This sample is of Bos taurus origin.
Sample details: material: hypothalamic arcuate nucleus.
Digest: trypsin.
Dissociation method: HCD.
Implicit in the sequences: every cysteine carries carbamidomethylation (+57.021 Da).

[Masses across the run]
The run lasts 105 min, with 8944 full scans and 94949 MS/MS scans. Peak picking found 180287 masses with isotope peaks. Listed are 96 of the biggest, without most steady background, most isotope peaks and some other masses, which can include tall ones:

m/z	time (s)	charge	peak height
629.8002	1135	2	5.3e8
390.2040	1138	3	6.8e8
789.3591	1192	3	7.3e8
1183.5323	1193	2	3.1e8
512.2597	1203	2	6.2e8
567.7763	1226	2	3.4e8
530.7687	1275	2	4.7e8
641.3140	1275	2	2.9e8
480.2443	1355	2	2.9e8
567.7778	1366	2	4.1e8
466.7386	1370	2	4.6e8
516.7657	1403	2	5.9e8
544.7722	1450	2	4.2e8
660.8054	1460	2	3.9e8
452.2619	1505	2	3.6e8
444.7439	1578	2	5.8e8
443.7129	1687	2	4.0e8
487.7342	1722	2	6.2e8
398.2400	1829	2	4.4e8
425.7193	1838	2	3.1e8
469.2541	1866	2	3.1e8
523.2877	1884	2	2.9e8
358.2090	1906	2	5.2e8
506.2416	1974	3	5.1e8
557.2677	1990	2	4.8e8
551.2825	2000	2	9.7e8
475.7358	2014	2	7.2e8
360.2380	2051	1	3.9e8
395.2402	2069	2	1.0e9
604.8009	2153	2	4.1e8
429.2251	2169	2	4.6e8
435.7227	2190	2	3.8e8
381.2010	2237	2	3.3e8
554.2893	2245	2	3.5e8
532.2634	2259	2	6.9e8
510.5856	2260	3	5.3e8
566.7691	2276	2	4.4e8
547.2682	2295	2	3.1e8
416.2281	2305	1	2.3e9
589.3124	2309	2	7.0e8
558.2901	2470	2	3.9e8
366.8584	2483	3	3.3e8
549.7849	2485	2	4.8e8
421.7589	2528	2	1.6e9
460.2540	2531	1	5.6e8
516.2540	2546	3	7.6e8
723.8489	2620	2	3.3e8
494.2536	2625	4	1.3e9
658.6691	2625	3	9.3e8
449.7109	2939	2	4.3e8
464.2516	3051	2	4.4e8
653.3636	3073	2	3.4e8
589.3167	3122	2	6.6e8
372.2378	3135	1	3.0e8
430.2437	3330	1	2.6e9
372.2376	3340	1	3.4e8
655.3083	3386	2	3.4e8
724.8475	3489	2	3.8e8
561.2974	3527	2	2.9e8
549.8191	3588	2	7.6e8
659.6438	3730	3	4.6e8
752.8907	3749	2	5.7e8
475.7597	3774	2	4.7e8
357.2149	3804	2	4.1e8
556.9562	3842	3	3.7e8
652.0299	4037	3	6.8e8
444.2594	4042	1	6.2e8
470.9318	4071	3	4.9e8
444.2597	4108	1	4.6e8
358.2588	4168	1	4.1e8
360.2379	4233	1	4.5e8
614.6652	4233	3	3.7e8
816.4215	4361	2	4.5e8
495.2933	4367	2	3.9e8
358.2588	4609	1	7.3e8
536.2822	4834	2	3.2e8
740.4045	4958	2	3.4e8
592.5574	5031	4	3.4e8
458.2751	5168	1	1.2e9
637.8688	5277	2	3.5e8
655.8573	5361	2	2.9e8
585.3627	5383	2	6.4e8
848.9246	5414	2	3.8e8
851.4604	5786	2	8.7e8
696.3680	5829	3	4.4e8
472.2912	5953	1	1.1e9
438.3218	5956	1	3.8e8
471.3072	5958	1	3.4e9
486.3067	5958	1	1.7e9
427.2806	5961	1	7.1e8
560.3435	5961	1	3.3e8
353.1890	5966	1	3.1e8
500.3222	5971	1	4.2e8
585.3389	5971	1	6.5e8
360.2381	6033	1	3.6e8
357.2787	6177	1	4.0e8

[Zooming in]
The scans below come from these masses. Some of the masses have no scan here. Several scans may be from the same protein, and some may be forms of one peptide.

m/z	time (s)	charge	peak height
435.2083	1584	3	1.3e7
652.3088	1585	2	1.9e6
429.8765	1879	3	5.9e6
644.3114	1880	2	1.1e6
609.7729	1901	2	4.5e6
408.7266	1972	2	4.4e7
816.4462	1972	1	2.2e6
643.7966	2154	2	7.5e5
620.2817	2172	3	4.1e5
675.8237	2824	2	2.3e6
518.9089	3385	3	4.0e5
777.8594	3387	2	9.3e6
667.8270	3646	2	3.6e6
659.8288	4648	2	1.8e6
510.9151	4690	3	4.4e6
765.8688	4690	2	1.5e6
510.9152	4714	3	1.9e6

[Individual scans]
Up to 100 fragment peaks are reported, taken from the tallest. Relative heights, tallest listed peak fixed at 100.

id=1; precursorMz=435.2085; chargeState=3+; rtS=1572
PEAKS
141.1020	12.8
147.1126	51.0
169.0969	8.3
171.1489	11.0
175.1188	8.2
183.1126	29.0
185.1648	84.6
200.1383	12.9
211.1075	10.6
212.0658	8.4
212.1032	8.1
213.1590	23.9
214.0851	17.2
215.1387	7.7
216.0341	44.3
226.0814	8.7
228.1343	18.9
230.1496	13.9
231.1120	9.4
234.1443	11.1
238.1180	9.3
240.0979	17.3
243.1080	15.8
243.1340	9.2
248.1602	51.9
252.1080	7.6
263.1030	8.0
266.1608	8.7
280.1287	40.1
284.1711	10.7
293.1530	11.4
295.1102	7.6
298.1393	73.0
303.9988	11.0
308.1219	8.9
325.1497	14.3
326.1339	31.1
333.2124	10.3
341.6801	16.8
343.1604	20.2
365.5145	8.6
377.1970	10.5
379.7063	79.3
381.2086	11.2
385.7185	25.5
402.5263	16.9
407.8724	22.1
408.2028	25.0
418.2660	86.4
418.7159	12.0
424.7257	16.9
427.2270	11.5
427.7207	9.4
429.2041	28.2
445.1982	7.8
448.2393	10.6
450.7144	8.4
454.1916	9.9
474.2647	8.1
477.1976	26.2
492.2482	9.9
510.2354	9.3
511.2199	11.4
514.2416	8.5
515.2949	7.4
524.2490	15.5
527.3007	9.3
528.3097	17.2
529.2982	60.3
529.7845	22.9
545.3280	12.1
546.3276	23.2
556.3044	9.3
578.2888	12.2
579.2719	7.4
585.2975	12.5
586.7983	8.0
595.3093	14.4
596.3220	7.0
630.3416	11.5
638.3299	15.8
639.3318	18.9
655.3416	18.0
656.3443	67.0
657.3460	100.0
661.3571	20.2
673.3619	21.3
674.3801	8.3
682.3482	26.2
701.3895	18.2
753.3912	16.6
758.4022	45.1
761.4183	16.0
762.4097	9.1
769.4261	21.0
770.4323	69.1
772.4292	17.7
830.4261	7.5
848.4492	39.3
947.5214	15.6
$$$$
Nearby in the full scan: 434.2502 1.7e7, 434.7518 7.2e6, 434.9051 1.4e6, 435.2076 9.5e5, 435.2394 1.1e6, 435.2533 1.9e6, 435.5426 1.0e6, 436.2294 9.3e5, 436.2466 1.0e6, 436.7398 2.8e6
Matched peaks: 147.1126 (y1+) | 234.1443 (y2+) | 333.2124 (y3+) | 448.2393 (y4+) | 585.2975 (y5+) | 293.1530 (y5++) | 682.3482 (y6+) | 341.6801 (y6++) | 753.3912 (y7+) | 377.1970 (y7++) | 450.7144 (y8++) | 524.2490 (y9++) | 418.7159 (y8-CH4SO++) | 492.2482 (y9-CH4SO++) | 579.2719 (y10-H2O++) | 240.0979 (b2-NH3+) | 477.1976 (b8-H2O++) | 429.2041 (precursor-H2O+++)
Potential peptides: {"QQFM[+15.9949]APHDVSK": "probable, 90%"}

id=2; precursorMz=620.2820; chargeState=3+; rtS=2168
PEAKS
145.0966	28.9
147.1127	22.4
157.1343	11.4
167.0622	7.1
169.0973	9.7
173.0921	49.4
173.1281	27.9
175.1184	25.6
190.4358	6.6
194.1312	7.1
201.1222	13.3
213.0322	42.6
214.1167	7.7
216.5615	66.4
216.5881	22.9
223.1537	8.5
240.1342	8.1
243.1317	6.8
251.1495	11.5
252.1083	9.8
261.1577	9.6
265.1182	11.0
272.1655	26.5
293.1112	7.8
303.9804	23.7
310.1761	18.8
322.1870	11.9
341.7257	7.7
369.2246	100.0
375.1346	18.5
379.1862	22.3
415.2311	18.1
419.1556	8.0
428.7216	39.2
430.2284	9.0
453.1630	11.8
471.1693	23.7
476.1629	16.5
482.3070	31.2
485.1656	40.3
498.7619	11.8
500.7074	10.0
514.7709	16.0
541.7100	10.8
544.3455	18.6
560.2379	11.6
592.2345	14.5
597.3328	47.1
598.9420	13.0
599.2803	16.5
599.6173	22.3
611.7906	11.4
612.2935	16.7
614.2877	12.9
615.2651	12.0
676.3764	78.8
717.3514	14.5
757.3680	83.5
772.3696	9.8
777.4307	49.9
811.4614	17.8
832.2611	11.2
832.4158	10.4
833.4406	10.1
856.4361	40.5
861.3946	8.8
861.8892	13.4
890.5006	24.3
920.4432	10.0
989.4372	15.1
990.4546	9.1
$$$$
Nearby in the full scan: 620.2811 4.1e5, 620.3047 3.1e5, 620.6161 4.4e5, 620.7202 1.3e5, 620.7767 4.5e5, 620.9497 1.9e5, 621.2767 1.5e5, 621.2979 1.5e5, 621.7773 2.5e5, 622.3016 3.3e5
Matched peaks: 175.1184 (y1+) | 676.3764 (y6+) | 777.4307 (y7+) | 890.5006 (y8+) | 861.3946 (y15++) | 252.1083 (b2+) | 832.2611 (b7+) | 485.1656 (b8++) | 541.7100 (b9++) | 592.2345 (b10++) | 476.1629 (b8-H2O++) | 614.2877 (precursor-H2O+++) | 861.8892 (y15++ isotope)
Potential peptides: {"HNN[+0.9840]CM[+15.9949]ASHLTPAVYAR": "possible, 60%", "HN[+0.9840]NCM[+15.9949]ASHLTPAVYAR": "unlikely, 10%", "none of these": "unlikely, 30%"}

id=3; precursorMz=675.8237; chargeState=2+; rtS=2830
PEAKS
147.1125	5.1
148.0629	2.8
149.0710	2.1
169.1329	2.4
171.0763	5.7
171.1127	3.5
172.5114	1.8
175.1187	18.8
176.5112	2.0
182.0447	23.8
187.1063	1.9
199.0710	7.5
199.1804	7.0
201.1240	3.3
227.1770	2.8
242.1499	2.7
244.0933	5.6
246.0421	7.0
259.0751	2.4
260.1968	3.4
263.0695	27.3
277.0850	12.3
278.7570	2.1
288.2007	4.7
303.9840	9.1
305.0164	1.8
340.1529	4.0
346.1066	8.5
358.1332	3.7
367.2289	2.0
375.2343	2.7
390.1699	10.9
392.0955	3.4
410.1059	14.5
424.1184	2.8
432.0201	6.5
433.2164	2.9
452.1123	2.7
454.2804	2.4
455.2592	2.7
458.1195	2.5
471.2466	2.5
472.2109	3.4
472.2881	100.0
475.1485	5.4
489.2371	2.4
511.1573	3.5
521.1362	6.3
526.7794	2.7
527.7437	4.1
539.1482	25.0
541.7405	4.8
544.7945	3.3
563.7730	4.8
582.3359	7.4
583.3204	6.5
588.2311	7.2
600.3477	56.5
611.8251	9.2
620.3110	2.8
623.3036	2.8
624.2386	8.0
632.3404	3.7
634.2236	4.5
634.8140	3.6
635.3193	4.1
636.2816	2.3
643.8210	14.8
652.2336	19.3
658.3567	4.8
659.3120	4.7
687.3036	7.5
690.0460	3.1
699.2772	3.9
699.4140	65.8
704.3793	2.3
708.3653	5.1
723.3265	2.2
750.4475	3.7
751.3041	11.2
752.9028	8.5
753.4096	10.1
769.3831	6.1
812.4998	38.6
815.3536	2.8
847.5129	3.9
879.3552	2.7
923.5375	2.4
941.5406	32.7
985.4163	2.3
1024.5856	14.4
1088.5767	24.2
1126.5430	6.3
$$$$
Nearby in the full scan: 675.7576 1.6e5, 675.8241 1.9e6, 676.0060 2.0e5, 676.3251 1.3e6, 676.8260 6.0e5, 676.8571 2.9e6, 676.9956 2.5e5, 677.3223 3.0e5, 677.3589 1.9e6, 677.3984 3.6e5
Matched peaks: 175.1187 (y1+) | 288.2007 (y2+) | 375.2343 (y3+) | 472.2881 (y4+) | 600.3477 (y5+) | 699.4140 (y6+) | 812.4998 (y7+) | 941.5406 (y8+) | 1088.5767 (y9+) | 544.7945 (y9++) | 263.0695 (b2+) | 410.1059 (b3+) | 539.1482 (b4+) | 652.2336 (b5+) | 751.3041 (b6+) | 879.3552 (b7+) | 454.2804 (y4-H2O+) | 455.2592 (y4-NH3+) | 582.3359 (y5-H2O+) | 583.3204 (y5-NH3+) | 923.5375 (y8-H2O+) | 1024.5856 (y9-CH4SO+) | 199.0710 (b2-CH4SO+) | 346.1066 (b3-CH4SO+) | 392.0955 (b3-H2O+) | 475.1485 (b4-CH4SO+) | 521.1362 (b4-H2O+) | 588.2311 (b5-CH4SO+) | 634.2236 (b5-H2O+) | 687.3036 (b6-CH4SO+) | 624.2386 (a5+) | 643.8210 (precursor-CH4SO++) | 201.1240 (internal SI) | 259.0751 (internal M[+15.9949]E-H2O) | 277.0850 (internal M[+15.9949]E) | 390.1699 (internal M[+15.9949]EL) | 424.1184 (internal M[+15.9949]M[+15.9949]E) | 489.2371 (internal M[+15.9949]ELV)
Potential peptides: {"DM[+15.9949]M[+15.9949]ELVQPSIR": "confident, 99%"}

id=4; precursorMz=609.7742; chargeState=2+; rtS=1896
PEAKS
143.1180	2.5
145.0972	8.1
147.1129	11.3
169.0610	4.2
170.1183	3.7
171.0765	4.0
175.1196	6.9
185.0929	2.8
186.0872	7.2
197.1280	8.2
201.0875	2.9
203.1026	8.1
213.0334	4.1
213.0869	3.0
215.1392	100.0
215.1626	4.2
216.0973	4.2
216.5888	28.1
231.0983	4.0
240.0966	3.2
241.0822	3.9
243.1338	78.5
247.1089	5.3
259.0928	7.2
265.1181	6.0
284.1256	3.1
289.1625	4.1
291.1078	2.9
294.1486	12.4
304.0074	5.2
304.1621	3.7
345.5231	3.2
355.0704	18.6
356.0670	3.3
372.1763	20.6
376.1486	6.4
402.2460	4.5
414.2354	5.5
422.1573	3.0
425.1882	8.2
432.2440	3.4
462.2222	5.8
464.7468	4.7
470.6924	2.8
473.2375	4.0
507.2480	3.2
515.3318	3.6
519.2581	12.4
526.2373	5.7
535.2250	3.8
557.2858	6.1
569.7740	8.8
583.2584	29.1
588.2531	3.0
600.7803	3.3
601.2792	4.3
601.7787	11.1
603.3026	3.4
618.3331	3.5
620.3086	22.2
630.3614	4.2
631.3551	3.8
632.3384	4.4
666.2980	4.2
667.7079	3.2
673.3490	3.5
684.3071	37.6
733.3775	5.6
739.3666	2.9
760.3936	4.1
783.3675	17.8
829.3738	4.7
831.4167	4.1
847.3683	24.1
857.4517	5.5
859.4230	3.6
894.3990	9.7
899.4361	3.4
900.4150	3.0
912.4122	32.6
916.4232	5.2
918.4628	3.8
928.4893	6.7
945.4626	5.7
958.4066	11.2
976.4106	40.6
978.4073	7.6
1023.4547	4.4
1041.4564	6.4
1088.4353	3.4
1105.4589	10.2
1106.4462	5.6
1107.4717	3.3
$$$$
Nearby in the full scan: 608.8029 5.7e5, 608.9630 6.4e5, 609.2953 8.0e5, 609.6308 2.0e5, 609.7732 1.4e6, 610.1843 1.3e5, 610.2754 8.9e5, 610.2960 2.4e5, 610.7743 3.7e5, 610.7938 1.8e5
Matched peaks: 147.1129 (y1+) | 294.1486 (y2+) | 425.1882 (y3+) | 526.2373 (y4+) | 583.2584 (y5+) | 684.3071 (y6+) | 847.3683 (y7+) | 976.4106 (y8+) | 1105.4589 (y9+) | 243.1338 (b2+) | 372.1763 (b3+) | 519.2581 (y5-CH4SO+) | 620.3086 (y6-CH4SO+) | 666.2980 (y6-H2O+) | 783.3675 (y7-CH4SO+) | 912.4122 (y8-CH4SO+) | 958.4066 (y8-H2O+) | 1041.4564 (y9-CH4SO+) | 1088.4353 (y9-NH3+) | 215.1392 (a2+) | 231.0983 (internal EE-CO) | 241.0822 (internal EE-H2O) | 247.1089 (internal YT-H2O) | 259.0928 (internal EE) | 265.1181 (internal YT) | 422.1573 (internal EEY)
Potential peptides: {"LEEYTGTMM[+15.9949]K": "probable, 95%"}

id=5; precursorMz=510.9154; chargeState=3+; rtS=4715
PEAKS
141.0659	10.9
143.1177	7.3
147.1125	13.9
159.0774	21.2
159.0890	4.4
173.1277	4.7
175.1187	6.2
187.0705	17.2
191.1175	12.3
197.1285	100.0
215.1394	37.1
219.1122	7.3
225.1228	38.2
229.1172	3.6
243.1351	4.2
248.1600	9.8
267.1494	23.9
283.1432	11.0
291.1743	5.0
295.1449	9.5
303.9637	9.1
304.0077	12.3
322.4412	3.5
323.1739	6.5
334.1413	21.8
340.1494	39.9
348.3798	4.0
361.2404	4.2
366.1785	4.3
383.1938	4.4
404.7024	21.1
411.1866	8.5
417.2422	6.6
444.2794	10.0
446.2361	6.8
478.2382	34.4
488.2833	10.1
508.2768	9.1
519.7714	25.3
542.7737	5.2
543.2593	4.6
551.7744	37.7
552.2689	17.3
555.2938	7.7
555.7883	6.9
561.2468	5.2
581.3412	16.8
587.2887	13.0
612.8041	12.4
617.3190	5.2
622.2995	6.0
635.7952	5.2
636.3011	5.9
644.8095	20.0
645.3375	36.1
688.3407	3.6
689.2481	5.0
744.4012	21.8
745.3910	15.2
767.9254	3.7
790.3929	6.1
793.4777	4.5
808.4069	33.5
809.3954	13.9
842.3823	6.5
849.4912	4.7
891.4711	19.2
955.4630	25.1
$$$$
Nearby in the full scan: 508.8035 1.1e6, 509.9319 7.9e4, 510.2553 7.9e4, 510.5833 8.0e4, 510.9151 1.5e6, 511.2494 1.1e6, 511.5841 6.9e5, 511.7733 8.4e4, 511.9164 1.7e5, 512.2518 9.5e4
Matched peaks: 147.1125 (y1+) | 248.1600 (y2+) | 361.2404 (y3+) | 508.2768 (y4+) | 645.3375 (y5+) | 323.1739 (y5++) | 808.4069 (y6+) | 404.7024 (y6++) | 955.4630 (y7+) | 478.2382 (y7++) | 551.7744 (y8++) | 587.2887 (y9++) | 644.8095 (y10++) | 243.1351 (b2+) | 444.2794 (y4-CH4SO+) | 581.3412 (y5-CH4SO+) | 291.1743 (y5-CH4SO++) | 744.4012 (y6-CH4SO+) | 790.3929 (y6-H2O+) | 891.4711 (y7-CH4SO+) | 446.2361 (y7-CH4SO++) | 519.7714 (y8-CH4SO++) | 542.7737 (y8-H2O++) | 543.2593 (y8-NH3++) | 555.2938 (y9-CH4SO++) | 612.8041 (y10-CH4SO++) | 635.7952 (y10-H2O++) | 636.3011 (y10-NH3++) | 225.1228 (b2-H2O+) | 340.1494 (b3-H2O+) | 411.1866 (b4-H2O+) | 215.1394 (a2+) | 159.0774 (internal DA-CO) | 187.0705 (internal DA) | 191.1175 (internal AF-CO) | 219.1122 (internal AF) | 229.1172 (internal LD) | 267.1494 (internal FF-CO) | 295.1449 (internal FF) | 334.1413 (internal DAF) | 366.1785 (internal AFF) | 561.2468 (internal YHM[+15.9949]L)
Potential peptides: {"ELDAFFYHM[+15.9949]LTK": "confident, 99%"}

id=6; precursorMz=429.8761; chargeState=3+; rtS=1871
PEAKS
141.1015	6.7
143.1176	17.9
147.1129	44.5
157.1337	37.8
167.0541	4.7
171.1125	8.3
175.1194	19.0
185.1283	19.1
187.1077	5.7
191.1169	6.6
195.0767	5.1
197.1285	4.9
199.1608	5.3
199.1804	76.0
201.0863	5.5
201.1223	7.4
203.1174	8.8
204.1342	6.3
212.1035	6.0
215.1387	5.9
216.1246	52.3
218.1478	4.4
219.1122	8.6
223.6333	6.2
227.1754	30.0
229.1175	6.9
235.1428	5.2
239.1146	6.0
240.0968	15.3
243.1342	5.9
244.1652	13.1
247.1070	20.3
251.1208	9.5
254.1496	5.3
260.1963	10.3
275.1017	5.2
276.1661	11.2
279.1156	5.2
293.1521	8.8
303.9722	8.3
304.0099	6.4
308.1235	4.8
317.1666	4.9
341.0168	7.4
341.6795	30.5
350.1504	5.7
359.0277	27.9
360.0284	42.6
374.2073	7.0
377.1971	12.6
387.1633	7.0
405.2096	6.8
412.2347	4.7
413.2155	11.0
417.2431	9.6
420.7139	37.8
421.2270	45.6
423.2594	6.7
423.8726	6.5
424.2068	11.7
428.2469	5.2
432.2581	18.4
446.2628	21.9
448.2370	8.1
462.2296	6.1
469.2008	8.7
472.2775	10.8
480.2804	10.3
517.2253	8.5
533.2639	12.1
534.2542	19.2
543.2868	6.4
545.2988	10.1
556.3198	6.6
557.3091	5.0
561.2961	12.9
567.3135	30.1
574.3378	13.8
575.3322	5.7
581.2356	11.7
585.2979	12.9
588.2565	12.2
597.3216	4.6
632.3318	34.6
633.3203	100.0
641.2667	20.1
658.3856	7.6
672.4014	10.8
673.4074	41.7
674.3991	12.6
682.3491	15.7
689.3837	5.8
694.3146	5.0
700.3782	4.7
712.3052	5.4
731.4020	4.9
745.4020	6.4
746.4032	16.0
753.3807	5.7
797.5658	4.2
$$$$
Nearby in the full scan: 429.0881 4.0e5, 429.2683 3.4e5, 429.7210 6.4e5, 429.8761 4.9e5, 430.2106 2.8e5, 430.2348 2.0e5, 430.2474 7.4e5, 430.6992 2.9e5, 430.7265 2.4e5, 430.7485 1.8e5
Compared with scan 1, the neutral mass is about 16.00 Da lighter. The peaks in common include that scan's y1+, y4+, y5+, y5++, y6+, y6++, y7+ and y7++.
Matched peaks: 147.1129 (y1+) | 448.2370 (y4+) | 585.2979 (y5+) | 293.1521 (y5++) | 682.3491 (y6+) | 341.6795 (y6++) | 753.3807 (y7+) | 377.1971 (y7++) | 239.1146 (b2-H2O+) | 240.0968 (b2-NH3+) | 387.1633 (b3-NH3+) | 517.2253 (b4-H2O+) | 588.2565 (b5-H2O+) | 469.2008 (b8-H2O++) | 423.8726 (precursor-H2O+++)
Potential peptides: {"QQFMAPHDVSK": "confident, 99%"}

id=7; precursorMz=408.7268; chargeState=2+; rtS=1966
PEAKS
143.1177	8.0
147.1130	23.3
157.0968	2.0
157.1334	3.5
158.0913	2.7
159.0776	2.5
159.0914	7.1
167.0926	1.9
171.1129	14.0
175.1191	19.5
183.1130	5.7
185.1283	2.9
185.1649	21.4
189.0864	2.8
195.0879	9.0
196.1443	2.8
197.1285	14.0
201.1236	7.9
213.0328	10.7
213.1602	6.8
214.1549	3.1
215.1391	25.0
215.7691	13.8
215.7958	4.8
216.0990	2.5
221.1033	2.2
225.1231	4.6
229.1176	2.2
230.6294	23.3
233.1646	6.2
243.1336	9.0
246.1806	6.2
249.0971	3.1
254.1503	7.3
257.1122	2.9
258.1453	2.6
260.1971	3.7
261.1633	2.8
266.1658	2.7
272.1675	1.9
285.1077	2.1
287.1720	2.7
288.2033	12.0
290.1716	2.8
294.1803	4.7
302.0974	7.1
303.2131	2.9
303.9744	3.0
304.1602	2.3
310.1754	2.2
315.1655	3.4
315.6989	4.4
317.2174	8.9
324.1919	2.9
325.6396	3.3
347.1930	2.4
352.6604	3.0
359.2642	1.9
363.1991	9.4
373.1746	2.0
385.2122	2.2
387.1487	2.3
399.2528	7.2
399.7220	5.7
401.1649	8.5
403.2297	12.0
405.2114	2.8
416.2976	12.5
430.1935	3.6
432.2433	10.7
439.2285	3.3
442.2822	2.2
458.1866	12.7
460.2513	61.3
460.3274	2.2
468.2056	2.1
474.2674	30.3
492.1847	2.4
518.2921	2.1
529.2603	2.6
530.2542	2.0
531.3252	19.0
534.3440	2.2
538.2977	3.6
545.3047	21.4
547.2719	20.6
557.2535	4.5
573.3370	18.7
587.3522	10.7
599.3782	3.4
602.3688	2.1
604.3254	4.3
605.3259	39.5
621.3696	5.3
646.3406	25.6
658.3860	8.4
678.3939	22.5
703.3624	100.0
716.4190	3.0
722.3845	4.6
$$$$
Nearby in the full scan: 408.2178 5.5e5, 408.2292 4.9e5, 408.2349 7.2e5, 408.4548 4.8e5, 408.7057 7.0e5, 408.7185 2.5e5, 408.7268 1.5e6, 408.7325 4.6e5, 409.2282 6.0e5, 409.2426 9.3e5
Matched peaks: 147.1130 (y1+) | 246.1806 (y2+) | 317.2174 (y3+) | 432.2433 (y4+) | 547.2719 (y5+) | 646.3406 (y6+) | 703.3624 (y7+) | 171.1129 (b2+) | 385.2122 (b4+) | 529.2603 (y5-H2O+) | 143.1177 (a2+) | 399.7220 (precursor-H2O++) | 302.0974 (internal DDA) | 387.1487 (internal GVDD) | 401.1649 (internal VDDA)
Potential peptides: {"LGVDDAVK": "confident, 99%"}

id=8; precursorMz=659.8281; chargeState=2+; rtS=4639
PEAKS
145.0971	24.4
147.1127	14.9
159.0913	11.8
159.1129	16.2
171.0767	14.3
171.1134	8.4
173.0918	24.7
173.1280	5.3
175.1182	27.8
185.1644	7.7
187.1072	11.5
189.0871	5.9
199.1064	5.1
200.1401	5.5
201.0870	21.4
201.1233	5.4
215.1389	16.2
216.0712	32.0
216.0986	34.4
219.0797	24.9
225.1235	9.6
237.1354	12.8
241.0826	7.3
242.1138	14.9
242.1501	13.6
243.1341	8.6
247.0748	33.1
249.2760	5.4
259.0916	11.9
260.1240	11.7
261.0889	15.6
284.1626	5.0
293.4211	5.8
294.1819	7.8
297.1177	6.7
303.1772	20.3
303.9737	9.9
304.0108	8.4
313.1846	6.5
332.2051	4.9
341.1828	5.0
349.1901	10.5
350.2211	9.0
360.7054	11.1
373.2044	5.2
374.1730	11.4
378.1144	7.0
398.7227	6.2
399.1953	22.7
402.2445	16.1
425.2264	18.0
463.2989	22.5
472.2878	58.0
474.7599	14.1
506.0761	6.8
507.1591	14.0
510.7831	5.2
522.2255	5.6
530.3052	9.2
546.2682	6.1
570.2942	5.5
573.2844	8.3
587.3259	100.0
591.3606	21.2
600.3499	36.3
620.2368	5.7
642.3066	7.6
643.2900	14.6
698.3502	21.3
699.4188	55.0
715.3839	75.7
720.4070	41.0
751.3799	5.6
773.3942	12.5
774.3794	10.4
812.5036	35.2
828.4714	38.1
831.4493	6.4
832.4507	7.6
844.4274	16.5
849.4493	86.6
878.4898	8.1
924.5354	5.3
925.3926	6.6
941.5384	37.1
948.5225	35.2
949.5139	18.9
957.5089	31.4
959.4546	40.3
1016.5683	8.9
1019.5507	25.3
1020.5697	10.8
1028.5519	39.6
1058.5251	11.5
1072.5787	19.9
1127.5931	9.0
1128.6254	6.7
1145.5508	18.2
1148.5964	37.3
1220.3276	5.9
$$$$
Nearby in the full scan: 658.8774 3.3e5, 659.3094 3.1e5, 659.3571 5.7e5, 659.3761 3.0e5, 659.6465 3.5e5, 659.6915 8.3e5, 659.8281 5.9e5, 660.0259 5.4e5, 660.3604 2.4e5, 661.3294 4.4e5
Compared with scan 3, this peptide measures about 31.99 Da lighter. Recurring here: that scan's y1+, y4+, y5+, y6+, y7+ and y8+. Shifted by that mass: scan 3's b3+ to 378.1144, b4+ to 507.1591, b5+ to 620.2368.
Matched peaks: 175.1182 (y1+) | 472.2878 (y4+) | 600.3499 (y5+) | 699.4188 (y6+) | 812.5036 (y7+) | 941.5384 (y8+) | 1072.5787 (y9+) | 247.0748 (b2+) | 378.1144 (b3+) | 507.1591 (b4+) | 620.2368 (b5+) | 219.0797 (a2+)
Potential peptides: {"DMMELVQPSIR": "confident, 99%"}
Another precursor seems to contribute: HVLLQEEVAELQGQVQR, charge 3, m/z 659.36; its peaks: 237.1354 (b2+) | 303.1772 (y2+) | 350.2211 (b3+) | 402.2445 (y3+) | 530.3052 (y4+) | 587.3259 (y5+) | 591.3606 (b5+) | 715.3839 (y6+) | 720.4070 (b6+) | 828.4714 (y7+) | 849.4493 (b7+) | 957.5089 (y8+) | 1019.5507 (b9+) | 1028.5519 (y9+) | 1148.5964 (b10+)

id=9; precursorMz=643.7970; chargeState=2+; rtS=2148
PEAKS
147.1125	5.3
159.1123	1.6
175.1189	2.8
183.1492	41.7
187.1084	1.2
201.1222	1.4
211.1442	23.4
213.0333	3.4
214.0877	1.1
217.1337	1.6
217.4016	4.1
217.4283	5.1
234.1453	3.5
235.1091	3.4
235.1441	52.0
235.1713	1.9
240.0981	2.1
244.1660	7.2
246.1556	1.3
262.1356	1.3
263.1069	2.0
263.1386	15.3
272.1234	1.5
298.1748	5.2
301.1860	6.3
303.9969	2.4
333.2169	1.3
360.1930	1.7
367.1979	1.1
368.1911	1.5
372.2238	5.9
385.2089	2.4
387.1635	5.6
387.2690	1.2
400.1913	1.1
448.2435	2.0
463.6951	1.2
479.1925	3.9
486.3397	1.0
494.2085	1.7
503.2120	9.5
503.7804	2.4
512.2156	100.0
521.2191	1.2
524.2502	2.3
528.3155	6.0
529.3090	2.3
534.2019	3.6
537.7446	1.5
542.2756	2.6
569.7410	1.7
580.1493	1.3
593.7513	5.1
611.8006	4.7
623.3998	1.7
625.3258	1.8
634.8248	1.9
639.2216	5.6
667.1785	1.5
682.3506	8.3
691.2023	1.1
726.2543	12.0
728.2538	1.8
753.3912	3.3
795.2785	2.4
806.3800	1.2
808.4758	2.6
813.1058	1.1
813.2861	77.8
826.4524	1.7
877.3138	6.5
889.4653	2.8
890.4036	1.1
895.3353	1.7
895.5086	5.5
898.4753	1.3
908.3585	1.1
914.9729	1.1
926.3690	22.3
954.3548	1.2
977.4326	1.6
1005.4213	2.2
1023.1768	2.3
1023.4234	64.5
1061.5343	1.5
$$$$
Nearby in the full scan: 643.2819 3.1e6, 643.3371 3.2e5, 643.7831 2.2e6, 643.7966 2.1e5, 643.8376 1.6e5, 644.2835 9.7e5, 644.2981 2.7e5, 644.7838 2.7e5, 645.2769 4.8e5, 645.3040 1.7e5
Relative to scan 1, the neutral mass is about 17.02 Da lighter. Shared peaks include scan 1's y1+, y2+, y3+, y4+, y6+, y7+ and y9++.
Matched peaks: 147.1125 (y1+) | 234.1453 (y2+) | 333.2169 (y3+) | 448.2435 (y4+) | 682.3506 (y6+) | 753.3912 (y7+) | 524.2502 (y9++) | 240.0981 (b2+) | 387.1635 (b3+) | 534.2019 (b4+) | 368.1911 (y7-H2O++) | 611.8006 (precursor-CH4SO++)
Potential peptides: {"[-17.0265]-QQFM[+15.9949]APHDVSK": "probable, 90%"}
Another precursor seems to contribute: VYPLSSCCGDK, charge 2, m/z 643.28; its peaks: 263.1386 (b2+) | 360.1930 (b3+) | 479.1925 (y4+) | 639.2216 (y5+) | 726.2543 (y6+) | 813.2861 (y7+) | 926.3690 (y8+) | 1023.4234 (y9+)

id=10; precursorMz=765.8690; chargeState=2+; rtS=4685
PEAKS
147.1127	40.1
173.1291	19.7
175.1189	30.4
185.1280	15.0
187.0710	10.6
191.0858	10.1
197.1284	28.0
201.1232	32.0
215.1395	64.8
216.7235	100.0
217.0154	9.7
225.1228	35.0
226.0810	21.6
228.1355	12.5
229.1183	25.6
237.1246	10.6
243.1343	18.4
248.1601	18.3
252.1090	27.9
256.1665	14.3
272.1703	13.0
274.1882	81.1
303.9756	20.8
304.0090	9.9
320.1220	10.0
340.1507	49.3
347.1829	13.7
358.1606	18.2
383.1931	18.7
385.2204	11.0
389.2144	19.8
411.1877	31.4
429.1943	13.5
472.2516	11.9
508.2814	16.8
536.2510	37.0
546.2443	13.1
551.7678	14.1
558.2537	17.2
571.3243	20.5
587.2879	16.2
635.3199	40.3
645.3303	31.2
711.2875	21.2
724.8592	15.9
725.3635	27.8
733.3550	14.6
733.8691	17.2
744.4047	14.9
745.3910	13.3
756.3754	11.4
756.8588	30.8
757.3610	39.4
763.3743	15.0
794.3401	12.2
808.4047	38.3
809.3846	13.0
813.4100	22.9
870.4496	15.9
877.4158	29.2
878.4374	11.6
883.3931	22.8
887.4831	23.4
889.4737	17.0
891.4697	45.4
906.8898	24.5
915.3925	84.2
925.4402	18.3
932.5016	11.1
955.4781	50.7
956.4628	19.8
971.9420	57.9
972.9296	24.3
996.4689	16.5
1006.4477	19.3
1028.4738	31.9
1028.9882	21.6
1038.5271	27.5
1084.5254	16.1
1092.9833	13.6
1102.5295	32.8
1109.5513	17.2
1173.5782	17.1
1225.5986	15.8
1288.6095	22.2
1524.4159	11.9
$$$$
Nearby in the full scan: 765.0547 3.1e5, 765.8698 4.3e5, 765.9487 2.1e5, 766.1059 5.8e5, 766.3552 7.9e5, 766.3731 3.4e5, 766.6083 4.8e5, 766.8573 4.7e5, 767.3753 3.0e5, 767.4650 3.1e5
Same neutral mass as scan 5, at another charge. Shared peaks include scan 5's y1+, y2+, y4+, y5+, y6+, y7+, y8++ and y9++.
Matched peaks: 147.1127 (y1+) | 248.1601 (y2+) | 508.2814 (y4+) | 645.3303 (y5+) | 808.4047 (y6+) | 955.4781 (y7+) | 1102.5295 (y8+) | 551.7678 (y8++) | 1173.5782 (y9+) | 587.2879 (y9++) | 1288.6095 (y10+) | 243.1343 (b2+) | 358.1606 (b3+) | 429.1943 (b4+) | 744.4047 (y6-CH4SO+) | 891.4697 (y7-CH4SO+) | 1084.5254 (y8-H2O+) | 225.1228 (b2-H2O+) | 340.1507 (b3-H2O+) | 411.1877 (b4-H2O+) | 558.2537 (b5-H2O+) | 215.1395 (a2+) | 733.8691 (precursor-CH4SO++) | 756.8588 (precursor-H2O++) | 757.3610 (precursor-NH3++)
Potential peptides: {"ELDAFFYHM[+15.9949]LTK": "confident, 99%"}
Another precursor seems to contribute: HNLCGETEEEM[+15.9949]IRVDILENQVM[+15.9949]DVR, charge 4, m/z 766.11; its peaks: 175.1189 (y1+) | 252.1090 (b2+) | 274.1882 (y2+) | 389.2144 (y3+) | 536.2510 (y4+) | 635.3199 (y5+) | 711.2875 (b6+) | 763.3743 (y6+) | 877.4158 (y7+)

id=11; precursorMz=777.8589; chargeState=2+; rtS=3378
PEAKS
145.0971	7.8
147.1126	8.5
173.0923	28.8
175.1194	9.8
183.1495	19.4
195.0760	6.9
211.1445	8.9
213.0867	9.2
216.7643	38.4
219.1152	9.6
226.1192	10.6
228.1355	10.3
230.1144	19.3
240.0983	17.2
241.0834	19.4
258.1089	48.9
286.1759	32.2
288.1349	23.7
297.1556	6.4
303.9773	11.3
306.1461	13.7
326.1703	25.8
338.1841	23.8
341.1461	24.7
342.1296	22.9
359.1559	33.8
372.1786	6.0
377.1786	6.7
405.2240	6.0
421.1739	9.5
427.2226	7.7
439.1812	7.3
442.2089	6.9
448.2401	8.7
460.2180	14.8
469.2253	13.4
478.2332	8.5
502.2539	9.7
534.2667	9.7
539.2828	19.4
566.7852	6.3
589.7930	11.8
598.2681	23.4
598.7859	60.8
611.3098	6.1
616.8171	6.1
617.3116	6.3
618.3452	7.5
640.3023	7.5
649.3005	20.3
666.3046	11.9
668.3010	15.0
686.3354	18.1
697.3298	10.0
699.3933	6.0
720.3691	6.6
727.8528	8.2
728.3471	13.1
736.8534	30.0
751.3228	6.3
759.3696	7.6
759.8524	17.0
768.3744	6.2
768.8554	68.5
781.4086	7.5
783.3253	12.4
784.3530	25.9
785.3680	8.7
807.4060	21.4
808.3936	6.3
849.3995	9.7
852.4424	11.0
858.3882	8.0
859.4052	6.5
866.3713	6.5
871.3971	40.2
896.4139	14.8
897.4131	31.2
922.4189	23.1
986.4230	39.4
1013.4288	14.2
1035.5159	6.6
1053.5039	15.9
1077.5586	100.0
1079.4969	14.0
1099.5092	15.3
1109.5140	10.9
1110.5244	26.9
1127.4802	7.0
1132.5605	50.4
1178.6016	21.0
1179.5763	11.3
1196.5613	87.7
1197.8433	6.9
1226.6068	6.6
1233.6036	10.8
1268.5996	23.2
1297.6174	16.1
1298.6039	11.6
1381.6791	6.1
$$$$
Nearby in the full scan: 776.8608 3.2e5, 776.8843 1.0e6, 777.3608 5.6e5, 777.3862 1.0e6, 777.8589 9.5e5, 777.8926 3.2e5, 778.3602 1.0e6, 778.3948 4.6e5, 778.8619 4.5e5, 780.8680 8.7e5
Matched peaks: 175.1194 (y1+) | 469.2253 (y3+) | 598.2681 (y4+) | 697.3298 (y5+) | 784.3530 (y6+) | 871.3971 (y7+) | 986.4230 (y8+) | 1099.5092 (y9+) | 1196.5613 (y10+) | 598.7859 (y10++) | 1297.6174 (y11+) | 649.3005 (y11++) | 258.1089 (b2+) | 359.1559 (b3+) | 858.3882 (b8+) | 405.2240 (y3-CH4SO+) | 534.2667 (y4-CH4SO+) | 720.3691 (y6-CH4SO+) | 1035.5159 (y9-CH4SO+) | 1132.5605 (y10-CH4SO+) | 566.7852 (y10-CH4SO++) | 1233.6036 (y11-CH4SO+) | 617.3116 (y11-CH4SO++) | 640.3023 (y11-H2O++) | 240.0983 (b2-H2O+) | 241.0834 (b2-NH3+) | 341.1461 (b3-H2O+) | 342.1296 (b3-NH3+) | 439.1812 (b4-NH3+) | 666.3046 (b6-H2O+) | 230.1144 (a2+) | 768.8554 (precursor-H2O++) | 326.1703 (internal PLD)
Potential peptides: {"QETPLDSSVEFM[+15.9949]R": "confident, 99%"}
Another precursor seems to contribute: TALASGGVLDASGDYR, charge 2, m/z 776.88; its peaks: 173.0923 (b2+) | 286.1759 (b3+) | 338.1841 (y2+) | 668.3010 (y6+) | 783.3253 (y7+) | 896.4139 (y8+)

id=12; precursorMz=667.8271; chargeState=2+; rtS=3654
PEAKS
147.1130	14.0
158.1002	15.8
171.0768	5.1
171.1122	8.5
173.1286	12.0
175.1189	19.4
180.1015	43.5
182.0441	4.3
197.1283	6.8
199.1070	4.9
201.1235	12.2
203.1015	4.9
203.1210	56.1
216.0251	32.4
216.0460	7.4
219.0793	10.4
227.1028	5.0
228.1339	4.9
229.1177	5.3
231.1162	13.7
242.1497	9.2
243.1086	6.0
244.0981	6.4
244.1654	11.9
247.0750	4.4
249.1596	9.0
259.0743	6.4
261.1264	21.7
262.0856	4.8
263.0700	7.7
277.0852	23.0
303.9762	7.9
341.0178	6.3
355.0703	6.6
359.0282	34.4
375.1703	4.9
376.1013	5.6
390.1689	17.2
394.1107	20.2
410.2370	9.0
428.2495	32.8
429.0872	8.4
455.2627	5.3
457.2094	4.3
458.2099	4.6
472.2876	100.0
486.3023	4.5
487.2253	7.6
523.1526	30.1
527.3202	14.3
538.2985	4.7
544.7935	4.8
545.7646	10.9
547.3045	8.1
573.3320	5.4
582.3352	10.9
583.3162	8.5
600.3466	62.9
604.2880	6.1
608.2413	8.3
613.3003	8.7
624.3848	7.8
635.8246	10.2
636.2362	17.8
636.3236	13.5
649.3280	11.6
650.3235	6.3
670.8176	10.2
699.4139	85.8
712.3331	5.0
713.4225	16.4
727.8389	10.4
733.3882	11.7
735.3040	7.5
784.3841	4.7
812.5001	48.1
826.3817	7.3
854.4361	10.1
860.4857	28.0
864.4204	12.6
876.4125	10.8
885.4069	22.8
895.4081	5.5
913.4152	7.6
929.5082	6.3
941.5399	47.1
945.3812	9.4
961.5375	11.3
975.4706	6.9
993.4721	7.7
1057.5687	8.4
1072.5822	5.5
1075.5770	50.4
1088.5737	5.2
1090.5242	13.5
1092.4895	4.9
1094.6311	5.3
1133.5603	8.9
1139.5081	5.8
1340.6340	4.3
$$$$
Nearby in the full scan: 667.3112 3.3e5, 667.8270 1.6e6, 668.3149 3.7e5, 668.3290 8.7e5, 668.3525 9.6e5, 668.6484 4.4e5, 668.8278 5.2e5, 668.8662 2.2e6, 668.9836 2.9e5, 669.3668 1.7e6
Relative to scan 3, the neutral mass is about 15.99 Da lighter. The peaks in common include scan 3's y1+, y4+, y5+, y6+, y7+, y8+, y9+ and y9++. Moved by the same mass: that scan's b2+ to 247.0750, b3+ to 394.1107, b4+ to 523.1526, b5+ to 636.2362, b6+ to 735.3040.
Matched peaks: 175.1189 (y1+) | 472.2876 (y4+) | 600.3466 (y5+) | 699.4139 (y6+) | 812.5001 (y7+) | 941.5399 (y8+) | 1088.5737 (y9+) | 544.7935 (y9++) | 247.0750 (b2+) | 394.1107 (b3+) | 523.1526 (b4+) | 636.2362 (b5+) | 735.3040 (b6+) | 455.2627 (y4-NH3+) | 582.3352 (y5-H2O+) | 583.3162 (y5-NH3+) | 376.1013 (b3-H2O+) | 219.0793 (a2+) | 608.2413 (a5+) | 635.8246 (precursor-CH4SO++) | 390.1689 (internal M[+15.9949]EL) | 636.3236 (precursor-CH4SO++ isotope)
Potential peptides: {"DMM[+15.9949]ELVQPSIR": "probable, 90%", "DM[+15.9949]MELVQPSIR": "unlikely, 5%"}
Another precursor seems to contribute: DNTRPGANSPEMWSEAIK, charge 3, m/z 668.32; its peaks: 147.1130 (y1+) | 487.2253 (b4+) | 547.3045 (y5+) | 712.3331 (b7+) | 733.3882 (y6+) | 826.3817 (b8+) | 913.4152 (b9+) | 993.4721 (y8+) | 1090.5242 (y9+) | 1139.5081 (b11+)

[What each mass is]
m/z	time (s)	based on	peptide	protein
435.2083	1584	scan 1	QQFM[+15.9949]APHDVSK	SCGN
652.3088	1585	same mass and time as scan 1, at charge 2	QQFM[+15.9949]APHDVSK	SCGN
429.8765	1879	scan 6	QQFMAPHDVSK	SCGN
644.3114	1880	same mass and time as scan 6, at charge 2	QQFMAPHDVSK	SCGN
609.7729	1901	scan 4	LEEYTGTMM[+15.9949]K	SCGN
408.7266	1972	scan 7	LGVDDAVK	SCGN
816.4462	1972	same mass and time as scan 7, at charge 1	LGVDDAVK	SCGN
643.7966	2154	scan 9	[-17.0265]-QQFM[+15.9949]APHDVSK	SCGN
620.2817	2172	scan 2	HNN[+0.9840]CM[+15.9949]ASHLTPAVYAR (uncertain)	CKMT1, if the peptide is right
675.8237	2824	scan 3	DM[+15.9949]M[+15.9949]ELVQPSIR	SCGN
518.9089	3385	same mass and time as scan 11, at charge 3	QETPLDSSVEFM[+15.9949]R	SCGN
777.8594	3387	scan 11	QETPLDSSVEFM[+15.9949]R	SCGN
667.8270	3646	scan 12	DMM[+15.9949]ELVQPSIR (site uncertain)	SCGN
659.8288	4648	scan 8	DMMELVQPSIR	SCGN
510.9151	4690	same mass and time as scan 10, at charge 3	ELDAFFYHM[+15.9949]LTK	SCGN
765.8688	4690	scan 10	ELDAFFYHM[+15.9949]LTK	SCGN
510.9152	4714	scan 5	ELDAFFYHM[+15.9949]LTK	SCGN

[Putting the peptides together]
- Scans 1, 3, 4, 5, 6, 7, 8, 9, 10, 11 and 12: 6 peptides of Secretagogin (SCGN, A5PJN0). These scans cover residues 36-55, 64-74, 100-112, 150-159 and 228-238 of its 276 residues.